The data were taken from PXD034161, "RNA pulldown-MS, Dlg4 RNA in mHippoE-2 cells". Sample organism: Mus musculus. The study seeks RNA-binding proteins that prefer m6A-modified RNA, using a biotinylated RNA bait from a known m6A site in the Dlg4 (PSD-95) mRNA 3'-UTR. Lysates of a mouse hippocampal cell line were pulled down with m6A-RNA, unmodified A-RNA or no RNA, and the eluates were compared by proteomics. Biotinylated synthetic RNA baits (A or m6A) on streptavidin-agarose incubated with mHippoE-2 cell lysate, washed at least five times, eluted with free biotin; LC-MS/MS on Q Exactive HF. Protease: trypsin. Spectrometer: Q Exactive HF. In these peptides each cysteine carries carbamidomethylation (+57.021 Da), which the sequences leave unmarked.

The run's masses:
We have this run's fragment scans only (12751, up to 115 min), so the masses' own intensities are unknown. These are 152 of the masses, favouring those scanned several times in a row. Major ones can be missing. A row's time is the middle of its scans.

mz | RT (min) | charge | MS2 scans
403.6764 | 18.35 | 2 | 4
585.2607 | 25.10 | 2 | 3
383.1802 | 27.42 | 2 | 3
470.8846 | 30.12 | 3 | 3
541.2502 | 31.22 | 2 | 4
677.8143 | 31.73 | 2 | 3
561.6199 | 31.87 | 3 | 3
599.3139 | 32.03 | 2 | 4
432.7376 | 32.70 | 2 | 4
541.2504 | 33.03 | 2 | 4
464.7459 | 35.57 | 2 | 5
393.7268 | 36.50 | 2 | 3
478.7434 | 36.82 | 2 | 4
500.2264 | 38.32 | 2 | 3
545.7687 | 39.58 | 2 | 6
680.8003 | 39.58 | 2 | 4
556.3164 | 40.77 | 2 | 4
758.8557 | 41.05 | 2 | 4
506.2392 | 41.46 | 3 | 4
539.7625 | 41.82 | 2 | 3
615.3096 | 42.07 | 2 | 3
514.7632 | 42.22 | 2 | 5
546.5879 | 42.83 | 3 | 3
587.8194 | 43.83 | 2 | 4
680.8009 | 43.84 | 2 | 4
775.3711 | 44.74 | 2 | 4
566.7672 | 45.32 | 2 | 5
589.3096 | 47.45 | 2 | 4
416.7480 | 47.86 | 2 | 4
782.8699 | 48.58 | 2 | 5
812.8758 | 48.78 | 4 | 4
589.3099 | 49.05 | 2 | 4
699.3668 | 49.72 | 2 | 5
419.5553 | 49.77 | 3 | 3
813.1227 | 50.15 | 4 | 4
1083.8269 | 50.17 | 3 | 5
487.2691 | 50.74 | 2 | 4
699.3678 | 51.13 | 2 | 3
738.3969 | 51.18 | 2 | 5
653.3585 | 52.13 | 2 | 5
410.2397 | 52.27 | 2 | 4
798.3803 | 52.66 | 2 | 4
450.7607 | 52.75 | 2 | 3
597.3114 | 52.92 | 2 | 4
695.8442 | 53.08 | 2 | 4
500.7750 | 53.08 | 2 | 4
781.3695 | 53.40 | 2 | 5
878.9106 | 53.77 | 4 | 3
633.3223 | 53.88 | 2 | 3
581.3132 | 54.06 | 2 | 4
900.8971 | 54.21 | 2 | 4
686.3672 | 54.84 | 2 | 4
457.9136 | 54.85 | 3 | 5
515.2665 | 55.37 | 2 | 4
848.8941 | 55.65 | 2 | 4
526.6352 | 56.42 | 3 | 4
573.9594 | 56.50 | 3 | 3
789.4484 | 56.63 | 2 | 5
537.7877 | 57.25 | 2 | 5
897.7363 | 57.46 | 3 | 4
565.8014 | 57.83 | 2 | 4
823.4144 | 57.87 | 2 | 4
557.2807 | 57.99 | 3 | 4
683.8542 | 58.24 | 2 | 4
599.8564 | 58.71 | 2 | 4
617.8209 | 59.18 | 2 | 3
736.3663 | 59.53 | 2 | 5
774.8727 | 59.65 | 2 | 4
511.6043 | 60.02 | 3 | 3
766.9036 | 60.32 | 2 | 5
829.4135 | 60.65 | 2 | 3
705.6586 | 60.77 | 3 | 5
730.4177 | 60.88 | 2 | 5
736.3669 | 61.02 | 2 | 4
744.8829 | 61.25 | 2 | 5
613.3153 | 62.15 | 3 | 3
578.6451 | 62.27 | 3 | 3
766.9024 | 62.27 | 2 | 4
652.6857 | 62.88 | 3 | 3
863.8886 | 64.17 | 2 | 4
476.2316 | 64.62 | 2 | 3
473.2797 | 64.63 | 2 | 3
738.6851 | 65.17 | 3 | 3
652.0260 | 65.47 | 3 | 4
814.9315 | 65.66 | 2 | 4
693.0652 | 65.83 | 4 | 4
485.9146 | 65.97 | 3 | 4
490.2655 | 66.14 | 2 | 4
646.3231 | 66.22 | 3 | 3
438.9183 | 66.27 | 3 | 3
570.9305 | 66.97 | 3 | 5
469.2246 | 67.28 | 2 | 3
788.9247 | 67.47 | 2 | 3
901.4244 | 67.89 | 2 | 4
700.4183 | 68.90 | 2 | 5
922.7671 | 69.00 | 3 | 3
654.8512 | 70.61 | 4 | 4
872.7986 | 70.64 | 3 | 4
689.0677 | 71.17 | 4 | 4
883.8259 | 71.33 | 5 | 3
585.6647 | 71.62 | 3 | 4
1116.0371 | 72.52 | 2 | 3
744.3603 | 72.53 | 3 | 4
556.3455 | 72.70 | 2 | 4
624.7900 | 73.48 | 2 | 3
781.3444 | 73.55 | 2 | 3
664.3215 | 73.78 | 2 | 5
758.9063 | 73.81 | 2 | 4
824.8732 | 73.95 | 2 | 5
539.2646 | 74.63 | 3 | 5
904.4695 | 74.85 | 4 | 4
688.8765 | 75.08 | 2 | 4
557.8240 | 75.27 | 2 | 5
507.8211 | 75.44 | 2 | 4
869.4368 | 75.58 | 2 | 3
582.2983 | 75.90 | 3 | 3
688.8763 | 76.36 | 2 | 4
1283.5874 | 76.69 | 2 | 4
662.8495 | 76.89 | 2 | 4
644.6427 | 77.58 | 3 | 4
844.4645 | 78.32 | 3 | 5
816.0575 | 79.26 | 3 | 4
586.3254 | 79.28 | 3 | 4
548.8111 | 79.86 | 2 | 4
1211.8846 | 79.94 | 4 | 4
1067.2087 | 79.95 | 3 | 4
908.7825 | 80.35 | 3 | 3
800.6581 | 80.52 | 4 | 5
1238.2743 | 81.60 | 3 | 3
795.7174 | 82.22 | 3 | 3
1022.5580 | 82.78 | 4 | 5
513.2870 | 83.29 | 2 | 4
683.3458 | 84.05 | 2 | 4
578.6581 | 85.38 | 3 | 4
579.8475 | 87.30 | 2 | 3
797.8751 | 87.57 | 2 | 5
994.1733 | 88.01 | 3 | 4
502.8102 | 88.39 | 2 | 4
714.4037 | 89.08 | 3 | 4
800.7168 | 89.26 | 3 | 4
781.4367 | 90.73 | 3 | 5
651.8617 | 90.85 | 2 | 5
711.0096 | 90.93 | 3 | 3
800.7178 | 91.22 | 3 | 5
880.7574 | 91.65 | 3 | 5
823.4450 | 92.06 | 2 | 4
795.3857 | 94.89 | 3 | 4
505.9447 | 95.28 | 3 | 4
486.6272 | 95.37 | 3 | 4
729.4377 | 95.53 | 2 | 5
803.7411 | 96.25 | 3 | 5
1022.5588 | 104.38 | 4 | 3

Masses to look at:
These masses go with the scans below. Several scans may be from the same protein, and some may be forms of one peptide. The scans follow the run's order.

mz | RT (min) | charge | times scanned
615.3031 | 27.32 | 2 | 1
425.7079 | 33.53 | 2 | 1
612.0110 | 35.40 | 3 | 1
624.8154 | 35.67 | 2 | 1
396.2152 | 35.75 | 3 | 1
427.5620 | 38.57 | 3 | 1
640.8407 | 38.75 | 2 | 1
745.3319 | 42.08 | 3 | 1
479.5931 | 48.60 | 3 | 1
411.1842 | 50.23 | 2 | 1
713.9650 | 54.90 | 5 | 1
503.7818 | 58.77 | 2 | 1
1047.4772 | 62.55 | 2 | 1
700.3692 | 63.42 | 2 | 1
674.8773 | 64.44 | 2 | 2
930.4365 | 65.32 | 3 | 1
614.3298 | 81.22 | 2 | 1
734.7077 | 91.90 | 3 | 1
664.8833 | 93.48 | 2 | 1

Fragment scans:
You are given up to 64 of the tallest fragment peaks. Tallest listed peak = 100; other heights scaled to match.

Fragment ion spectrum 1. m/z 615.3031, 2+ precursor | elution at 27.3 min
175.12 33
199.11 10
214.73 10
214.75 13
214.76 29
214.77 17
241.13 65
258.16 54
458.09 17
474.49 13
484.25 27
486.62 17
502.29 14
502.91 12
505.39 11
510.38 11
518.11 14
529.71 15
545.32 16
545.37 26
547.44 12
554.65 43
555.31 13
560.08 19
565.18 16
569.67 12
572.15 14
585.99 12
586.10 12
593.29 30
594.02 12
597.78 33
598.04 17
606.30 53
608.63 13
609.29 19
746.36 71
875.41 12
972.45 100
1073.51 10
Putative peptide: TRPEPSYHSR, 90%
From: Protein Smaug homolog 2 (Samd4b, Q80XS6)
Assignments: y8+ (972.45), y6+ (746.36), b2-NH3+ (241.13), b2+ (258.16), precursor-H2O++ (606.30), y1+ (175.12), b4+ (484.25)

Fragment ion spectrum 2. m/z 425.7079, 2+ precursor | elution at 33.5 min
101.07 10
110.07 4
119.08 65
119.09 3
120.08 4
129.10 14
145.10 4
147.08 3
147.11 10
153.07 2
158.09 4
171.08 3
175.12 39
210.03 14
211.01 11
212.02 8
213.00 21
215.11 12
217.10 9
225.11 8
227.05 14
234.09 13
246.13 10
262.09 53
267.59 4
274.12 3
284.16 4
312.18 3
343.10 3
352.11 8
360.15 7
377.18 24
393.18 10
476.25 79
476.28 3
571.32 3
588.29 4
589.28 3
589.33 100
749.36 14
Putative peptide: TCIVSDR, 99%
From: Kinesin-like protein KIF23 (Kif23, E9Q5G3)
Assignments: y5+ (589.33), y4+ (476.25), b2+ (262.09), y1+ (175.12), y3+ (377.18), y6+ (749.36), a2+ (234.09), int CI-CO (246.13), y3-NH3+ (360.15), y1-NH3+ (158.09), int CI (274.12), y5-H2O+ (571.32)

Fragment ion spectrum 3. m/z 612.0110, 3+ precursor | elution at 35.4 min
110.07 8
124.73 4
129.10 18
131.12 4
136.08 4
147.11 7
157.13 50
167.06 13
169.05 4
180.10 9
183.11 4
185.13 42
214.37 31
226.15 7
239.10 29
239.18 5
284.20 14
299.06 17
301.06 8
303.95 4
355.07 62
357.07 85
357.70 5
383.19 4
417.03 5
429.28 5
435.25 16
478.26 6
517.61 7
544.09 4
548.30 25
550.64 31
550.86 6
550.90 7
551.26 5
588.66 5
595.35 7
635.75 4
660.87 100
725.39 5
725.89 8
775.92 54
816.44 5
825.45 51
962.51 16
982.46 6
Putative peptide: AIVTEPKPEKPERPSR, 90%
From: Kinesin-like protein KIF23 (Kif23, E9Q5G3)
Assignments: y11++ (660.87), y13++ (775.92), y14++ (825.45), a2+ (157.13), b2+ (185.13), y14+++ (550.64), y9++ (548.30), y7++ (435.25), b3+ (284.20), y12++ iso1 (725.89), y13+++ (517.61), int PK (226.15), y12++ (725.39), y14-H2O++ (816.44)

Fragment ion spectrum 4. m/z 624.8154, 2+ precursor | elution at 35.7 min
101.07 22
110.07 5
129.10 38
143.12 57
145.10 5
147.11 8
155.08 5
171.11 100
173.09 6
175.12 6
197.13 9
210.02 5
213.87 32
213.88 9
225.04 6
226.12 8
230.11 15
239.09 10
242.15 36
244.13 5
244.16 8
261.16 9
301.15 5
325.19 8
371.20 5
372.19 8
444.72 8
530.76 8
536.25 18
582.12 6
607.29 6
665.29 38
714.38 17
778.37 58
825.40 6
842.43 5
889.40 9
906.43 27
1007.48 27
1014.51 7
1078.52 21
Putative peptide: VAATQLEM[Oxidation]QNK, 99%
From: Kinesin-like protein KIF23 (Kif23, E9Q5G3)
Assignments: b2+ (171.11), y6+ (778.37), a2+ (143.12), y5+ (665.29), y1-H2O+ (129.10), b3+ (242.15), y8+ (1007.48), y7+ (906.43), immonium Q (101.07), y9+ (1078.52), y4+ (536.25), y6-CH4SO+ (714.38), int TQ (230.11), y2+ (261.16), y7-NH3+ (889.40), b4-H2O+ (325.19), y7-H2O++ (444.72), y9-H2O++ (530.76), y1+ (147.11), y3-NH3+ (372.19), y9-CH4SO+ (1014.51), int AT (173.09), y3-H2O+ (371.20), y7-CH4SO+ (842.43), int ATQ (301.15), int AT-CO (145.10), int AT-H2O (155.08), y2-NH3+ (244.13)

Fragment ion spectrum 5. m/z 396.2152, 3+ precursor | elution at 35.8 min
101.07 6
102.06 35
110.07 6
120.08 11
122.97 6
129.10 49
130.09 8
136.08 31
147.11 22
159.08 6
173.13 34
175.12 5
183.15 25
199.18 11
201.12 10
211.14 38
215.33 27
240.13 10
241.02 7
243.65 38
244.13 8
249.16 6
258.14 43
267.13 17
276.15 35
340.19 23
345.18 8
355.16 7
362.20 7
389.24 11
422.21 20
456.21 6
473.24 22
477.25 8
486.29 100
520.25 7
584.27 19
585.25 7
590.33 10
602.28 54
Putative peptide: KEVESQLPEK, 85%; else KEVESQPLEK, 5%
These differ by one swap of neighbours.
From: SWI/SNF-related matrix-associated actin-dependent regulator of chromatin subfamily A member 2 (Smarca2, Q6DIC0)
Assignments for the first candidate: y4+ (486.29), y1-H2O+ (129.10), b2+ (258.14), y4++ (243.65), immonium E (102.06), y2+ (276.15), b3-NH3+ (340.19), y1+ (147.11), b2-H2O+ (240.13), y1-NH3+ (130.09), immonium Q (101.07)

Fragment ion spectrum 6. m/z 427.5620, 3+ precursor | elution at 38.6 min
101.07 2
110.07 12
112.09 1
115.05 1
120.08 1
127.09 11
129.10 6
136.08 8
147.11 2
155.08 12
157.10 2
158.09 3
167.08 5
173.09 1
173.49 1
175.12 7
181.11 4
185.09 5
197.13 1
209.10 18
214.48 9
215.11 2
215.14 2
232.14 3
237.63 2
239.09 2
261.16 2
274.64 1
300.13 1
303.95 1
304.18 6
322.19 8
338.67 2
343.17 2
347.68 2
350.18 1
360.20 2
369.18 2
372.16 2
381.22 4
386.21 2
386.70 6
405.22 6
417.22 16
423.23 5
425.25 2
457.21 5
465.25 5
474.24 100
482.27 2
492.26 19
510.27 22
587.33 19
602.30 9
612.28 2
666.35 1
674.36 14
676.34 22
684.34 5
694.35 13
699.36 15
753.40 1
Putative peptide: HALTSPSLGGQGR, 99%
From: Protein Smaug homolog 2 (Samd4b, Q80XS6)
Assignments: y5+ (474.24), b7-H2O+ (676.34), b5+ (510.27), b5-H2O+ (492.26), y6+ (587.33), b2+ (209.10), y4+ (417.22), y7+ (674.36), b7+ (694.35), immonium H (110.07), b3+ (322.19), y1+ (175.12), b3-H2O+ (304.18), b4-H2O+ (405.22), int SP (185.09), int SP-H2O (167.08), y5-NH3+ (457.21), b4+ (423.23), a2+ (181.11), y2+ (232.14), y1-NH3+ (158.09), int SP-CO (157.10), immonium Q (101.07), b7-H2O++ (338.67), int LT (215.14), y3-NH3+ (343.17), y8++ (386.21), y3+ (360.20), y2-NH3+ (215.11), a5+ (482.27), b7++ (347.68), y5++ (237.63), int LT-H2O (197.13), int GG (115.05), y8-H2O+ (753.40), a7+ (666.35), int GGQG (300.13), immonium R-NH3 (112.09)

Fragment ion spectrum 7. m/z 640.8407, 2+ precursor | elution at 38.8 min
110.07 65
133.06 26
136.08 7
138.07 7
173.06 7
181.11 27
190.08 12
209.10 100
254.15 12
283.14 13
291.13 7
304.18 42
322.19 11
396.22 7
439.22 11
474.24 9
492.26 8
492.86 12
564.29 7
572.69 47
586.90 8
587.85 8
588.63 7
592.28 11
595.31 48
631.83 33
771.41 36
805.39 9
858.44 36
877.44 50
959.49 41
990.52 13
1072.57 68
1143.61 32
The same neutral mass as scan 6, at another charge and at about the same time. The peaks in common include scan 6's b2+, b3+ and y5+.
Putative peptide: HALTSPSLGGQGR, 99%
From: Protein Smaug homolog 2 (Samd4b, Q80XS6)
Assignments: b2+ (209.10), y11+ (1072.57), immonium H (110.07), b3-H2O+ (304.18), y10+ (959.49), y8+ (771.41), y9+ (858.44), precursor-H2O++ (631.83), y12+ (1143.61), a2+ (181.11), b3+ (322.19), y5+ (474.24), b5-H2O+ (492.26)

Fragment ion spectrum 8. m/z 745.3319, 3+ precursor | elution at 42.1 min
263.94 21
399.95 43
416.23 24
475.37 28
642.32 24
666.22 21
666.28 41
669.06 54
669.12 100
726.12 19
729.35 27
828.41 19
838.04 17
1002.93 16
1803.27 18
Putative peptide: TQGTETHCQESFVSPEPGSR, 90%
From: tRNA N(3)-cytidine methyltransferase METTL8, mitochondrial (Mettl8, A2AUU0)
Assignments: y7+ (729.35), y4+ (416.23), y6+ (642.32), y8+ (828.41), y18++ (1002.93)

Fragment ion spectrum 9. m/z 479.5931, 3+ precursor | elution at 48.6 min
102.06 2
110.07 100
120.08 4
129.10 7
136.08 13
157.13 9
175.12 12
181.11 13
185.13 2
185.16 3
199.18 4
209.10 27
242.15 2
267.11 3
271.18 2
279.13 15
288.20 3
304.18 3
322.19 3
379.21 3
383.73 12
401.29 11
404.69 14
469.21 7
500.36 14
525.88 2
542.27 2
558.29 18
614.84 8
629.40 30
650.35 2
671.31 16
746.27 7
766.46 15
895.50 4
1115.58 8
Putative peptide: HAIGYEHEVLLR, 99%
From: CDAN1-interacting nuclease 1 (Cdin1, Q3U4G0)
Assignments: immonium H (110.07), y5+ (629.40), b2+ (209.10), y9++ (558.29), b6+ (671.31), y6+ (766.46), b7++ (404.69), y4+ (500.36), a2+ (181.11), immonium Y (136.08), y6++ (383.73), y1+ (175.12), y3+ (401.29), int AI-CO (157.13), y10++ (614.84), y9+ (1115.58), b8++ (469.21), y7+ (895.50), b4+ (379.21), int EH (267.11), b3+ (322.19), b3-H2O+ (304.18), y2+ (288.20), int AI (185.13), y11++ (650.35), b5+ (542.27), int AIG (242.15), immonium E (102.06), y2-NH3+ (271.18)

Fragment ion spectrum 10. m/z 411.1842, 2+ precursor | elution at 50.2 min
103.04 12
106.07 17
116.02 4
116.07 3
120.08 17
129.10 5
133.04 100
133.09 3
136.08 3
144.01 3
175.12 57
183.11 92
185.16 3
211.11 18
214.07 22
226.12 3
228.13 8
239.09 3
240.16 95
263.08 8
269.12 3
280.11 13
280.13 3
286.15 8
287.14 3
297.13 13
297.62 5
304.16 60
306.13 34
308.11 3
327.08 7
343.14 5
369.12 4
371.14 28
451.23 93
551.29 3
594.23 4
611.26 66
Putative peptide: none found

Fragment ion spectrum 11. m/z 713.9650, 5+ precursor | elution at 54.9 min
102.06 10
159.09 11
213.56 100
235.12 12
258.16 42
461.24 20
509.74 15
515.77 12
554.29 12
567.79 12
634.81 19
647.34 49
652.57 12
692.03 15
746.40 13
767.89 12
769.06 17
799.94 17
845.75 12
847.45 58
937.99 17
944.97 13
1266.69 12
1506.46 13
Putative peptide: WVDHKPASNVQTETVM[Oxidation]QPHVPHAITVSVANEK, 90%
From: Kinesin-like protein KIF23 (Kif23, E9Q5G3)
Assignments: y8+ (847.45), y6+ (647.34), a2+ (258.16), y4+ (461.24), y15++ (799.94), b9-NH3++ (509.74), y19+++ (692.03), y7+ (746.40), int PH (235.12), b10++ (567.79), b22+++ (845.75), immonium W (159.09), immonium E (102.06)

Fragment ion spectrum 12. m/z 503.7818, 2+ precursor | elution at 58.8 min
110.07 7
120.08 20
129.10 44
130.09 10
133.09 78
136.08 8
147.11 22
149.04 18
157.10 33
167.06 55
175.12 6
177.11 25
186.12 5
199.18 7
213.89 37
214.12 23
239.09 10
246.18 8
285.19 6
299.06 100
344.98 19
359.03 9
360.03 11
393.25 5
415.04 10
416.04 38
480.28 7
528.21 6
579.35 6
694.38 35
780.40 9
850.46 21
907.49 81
Putative peptide: VGGVDVSFVK, 99%
From: Endonuclease V (Endov, Q8C9A2)
Assignments: y9+ (907.49), a2+ (129.10), y6+ (694.38), b2+ (157.10), b3+ (214.12), y1+ (147.11), y8+ (850.46), immonium F (120.08), y1-NH3+ (130.09), y2+ (246.18), y4+ (480.28), y5+ (579.35), y3+ (393.25), a3+ (186.12)

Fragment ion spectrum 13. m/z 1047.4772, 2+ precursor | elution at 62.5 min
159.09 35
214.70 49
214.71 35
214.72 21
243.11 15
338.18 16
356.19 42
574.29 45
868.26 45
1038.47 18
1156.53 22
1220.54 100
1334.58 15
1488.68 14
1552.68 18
Putative peptide: QNLWFANPGGSNSM[Oxidation]PSQSR, 90%
From: Protein Smaug homolog 2 (Samd4b, Q80XS6)
Assignments: y12+ (1220.54), y5+ (574.29), b3+ (356.19), immonium W (159.09), y12-CH4SO+ (1156.53), y15+ (1552.68), precursor-H2O++ (1038.47), b3-H2O+ (338.18), y13+ (1334.58), b2+ (243.11), y15-CH4SO+ (1488.68)

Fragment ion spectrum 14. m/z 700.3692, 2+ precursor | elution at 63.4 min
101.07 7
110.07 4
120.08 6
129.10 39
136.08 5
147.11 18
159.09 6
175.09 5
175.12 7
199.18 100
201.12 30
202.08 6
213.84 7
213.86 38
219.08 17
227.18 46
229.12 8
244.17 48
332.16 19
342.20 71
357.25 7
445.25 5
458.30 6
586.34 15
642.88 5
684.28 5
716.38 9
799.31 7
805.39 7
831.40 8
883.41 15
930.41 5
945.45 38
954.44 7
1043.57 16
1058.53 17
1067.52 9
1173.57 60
Putative peptide: LLDINDEETLPK, 99%
From: Kinesin-like protein KIF23 (Kif23, E9Q5G3)
Assignments: a2+ (199.18), b3+ (342.20), y10+ (1173.57), y2+ (244.17), b2+ (227.18), y1-H2O+ (129.10), y8+ (945.45), int LD-CO (201.12), y1+ (147.11), y9+ (1058.53), y6+ (716.38), y7+ (831.40), int LD (229.12), y3+ (357.25), y4+ (458.30)

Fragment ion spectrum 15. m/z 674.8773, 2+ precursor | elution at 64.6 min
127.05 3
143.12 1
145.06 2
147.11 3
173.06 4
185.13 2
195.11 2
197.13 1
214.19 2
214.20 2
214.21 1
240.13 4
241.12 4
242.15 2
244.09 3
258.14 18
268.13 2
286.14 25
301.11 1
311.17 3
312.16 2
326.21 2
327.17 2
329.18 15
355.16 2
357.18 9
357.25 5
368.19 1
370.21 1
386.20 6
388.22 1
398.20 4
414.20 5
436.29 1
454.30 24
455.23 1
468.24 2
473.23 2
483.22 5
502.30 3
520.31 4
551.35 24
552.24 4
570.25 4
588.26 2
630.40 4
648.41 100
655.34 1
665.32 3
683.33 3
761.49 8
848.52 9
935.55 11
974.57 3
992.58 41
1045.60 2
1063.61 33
Putative peptide: NDALSM[Oxidation]IIKSLK, 30%
From: Ubiquitin carboxyl-terminal hydrolase 9X (Usp9x, P70398), if the peptide is right
Assignments: y8+ (935.55), y7+ (848.52), a4+ (386.20), b4+ (414.20), b5-H2O+ (483.22), y1+ (147.11), b3+ (301.11)

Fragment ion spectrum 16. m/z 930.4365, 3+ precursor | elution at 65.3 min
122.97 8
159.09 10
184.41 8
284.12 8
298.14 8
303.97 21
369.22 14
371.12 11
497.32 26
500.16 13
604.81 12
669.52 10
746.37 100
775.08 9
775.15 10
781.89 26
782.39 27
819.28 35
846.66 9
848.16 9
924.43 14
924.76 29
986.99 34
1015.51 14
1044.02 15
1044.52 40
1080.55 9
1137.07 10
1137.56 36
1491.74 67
Putative peptide: QGSDEWGGPAELAPGEAGPGWQDKPPR, 90%
From: Protein Smaug homolog 2 (Samd4b, Q80XS6)
Assignments: y14++ (746.37), y14+ (1491.74), y19++ (986.99), precursor-NH3+++ (924.76), y15++ iso1 (782.39), y4+ (497.32), y15++ (781.89), y21++ (1044.02), y3+ (369.22), y20++ (1015.51), precursor-H2O+++ (924.43), b5-NH3+ (500.16), y11++ (604.81), b4-NH3+ (371.12), immonium W (159.09), y22++ (1137.07), y9+ (1080.55), int PAE (298.14), int PGE (284.12)

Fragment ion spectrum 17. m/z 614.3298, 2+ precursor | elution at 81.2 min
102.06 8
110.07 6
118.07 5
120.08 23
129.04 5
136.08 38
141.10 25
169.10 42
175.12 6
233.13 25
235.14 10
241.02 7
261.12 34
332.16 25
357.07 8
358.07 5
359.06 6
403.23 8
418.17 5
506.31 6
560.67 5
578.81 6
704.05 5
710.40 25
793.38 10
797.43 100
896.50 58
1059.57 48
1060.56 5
Putative peptide: APYVSGFLAFR, 99%
From: Endonuclease V (Endov, Q8C9A2)
Assignments: y7+ (797.43), y8+ (896.50), y9+ (1059.57), b2+ (169.10), immonium Y (136.08), int PY (261.12), y6+ (710.40), a2+ (141.10), int PY-CO (233.13), b3+ (332.16), immonium F (120.08), y4+ (506.31), y1+ (175.12), y10++ (578.81)

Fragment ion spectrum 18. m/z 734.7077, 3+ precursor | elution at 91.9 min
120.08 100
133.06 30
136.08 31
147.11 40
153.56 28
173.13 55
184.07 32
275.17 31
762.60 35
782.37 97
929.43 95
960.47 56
Putative peptide: FPSQSQATLLSIFSQEYQK, 90%
From: CDAN1-interacting nuclease 1 (Cdin1, Q3U4G0)
Assignments: immonium F (120.08), y6+ (782.37), y7+ (929.43), b9+ (960.47), y1+ (147.11), immonium Y (136.08), y2+ (275.17)

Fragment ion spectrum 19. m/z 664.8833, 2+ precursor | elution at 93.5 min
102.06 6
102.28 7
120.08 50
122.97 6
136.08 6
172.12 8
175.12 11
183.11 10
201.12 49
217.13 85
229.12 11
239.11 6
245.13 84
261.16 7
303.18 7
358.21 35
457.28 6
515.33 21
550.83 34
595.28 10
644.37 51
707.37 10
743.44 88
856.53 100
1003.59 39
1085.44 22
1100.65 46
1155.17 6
Putative peptide: EVPFLVELVQR, 99%
From: Endonuclease V (Endov, Q8C9A2)
Assignments: y7+ (856.53), y6+ (743.44), int PF-CO (217.13), int PF (245.13), y5+ (644.37), immonium F (120.08), a2+ (201.12), y9+ (1100.65), y8+ (1003.59), int PFL (358.21), y9++ (550.83), y4+ (515.33), y1+ (175.12), b2+ (229.12), int FL (261.16), y2+ (303.18), int VPFL (457.28), a1+ (102.06)

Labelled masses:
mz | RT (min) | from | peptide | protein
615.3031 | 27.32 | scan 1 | TRPEPSYHSR | Samd4b
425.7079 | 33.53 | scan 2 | TCIVSDR | Kif23
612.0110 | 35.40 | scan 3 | AIVTEPKPEKPERPSR | Kif23
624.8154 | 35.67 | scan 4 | VAATQLEM[Oxidation]QNK | Kif23
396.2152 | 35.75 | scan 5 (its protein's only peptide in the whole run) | KEVESQLPEK | Smarca2 (rests on one peptide)
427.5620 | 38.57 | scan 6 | HALTSPSLGGQGR | Samd4b
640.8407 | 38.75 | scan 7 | HALTSPSLGGQGR | Samd4b
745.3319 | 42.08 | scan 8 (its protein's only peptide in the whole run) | TQGTETHCQESFVSPEPGSR | Mettl8 (rests on one peptide)
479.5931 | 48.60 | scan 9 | HAIGYEHEVLLR | Cdin1
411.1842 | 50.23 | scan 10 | no label | -
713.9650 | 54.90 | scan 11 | WVDHKPASNVQTETVM[Oxidation]QPHVPHAITVSVANEK | Kif23
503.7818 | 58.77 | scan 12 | VGGVDVSFVK | Endov
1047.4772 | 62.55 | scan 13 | QNLWFANPGGSNSM[Oxidation]PSQSR | Samd4b
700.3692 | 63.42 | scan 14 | LLDINDEETLPK | Kif23
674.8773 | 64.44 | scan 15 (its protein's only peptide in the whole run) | NDALSM[Oxidation]IIKSLK (only a guess) | Usp9x, if the peptide is right (rests on one peptide)
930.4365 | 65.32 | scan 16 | QGSDEWGGPAELAPGEAGPGWQDKPPR | Samd4b
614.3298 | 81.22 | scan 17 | APYVSGFLAFR | Endov
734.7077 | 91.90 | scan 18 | FPSQSQATLLSIFSQEYQK | Cdin1
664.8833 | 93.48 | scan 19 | EVPFLVELVQR | Endov

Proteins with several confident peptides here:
- Scans 1, 6, 7, 13 and 16: 4 peptides of Protein Smaug homolog 2 (Samd4b, Q80XS6). These scans cover residues 160-196 and 596-627 of its 687 residues.
- Scans 2, 3, 4, 11 and 14: 5 peptides of Kinesin-like protein KIF23 (Kif23, E9Q5G3). These scans cover residues 486-497, 634-644, 657-672, 759-765 and 812-843 of its 953 residues.
- Scans 9 and 18: 2 peptides of CDAN1-interacting nuclease 1 (Cdin1, Q3U4G0). These scans cover residues 32-50 and 159-170 of its 281 residues.
- Scans 12, 17 and 19: 3 peptides of Endonuclease V (Endov, Q8C9A2). These scans cover residues 48-57 and 89-110 of its 338 residues.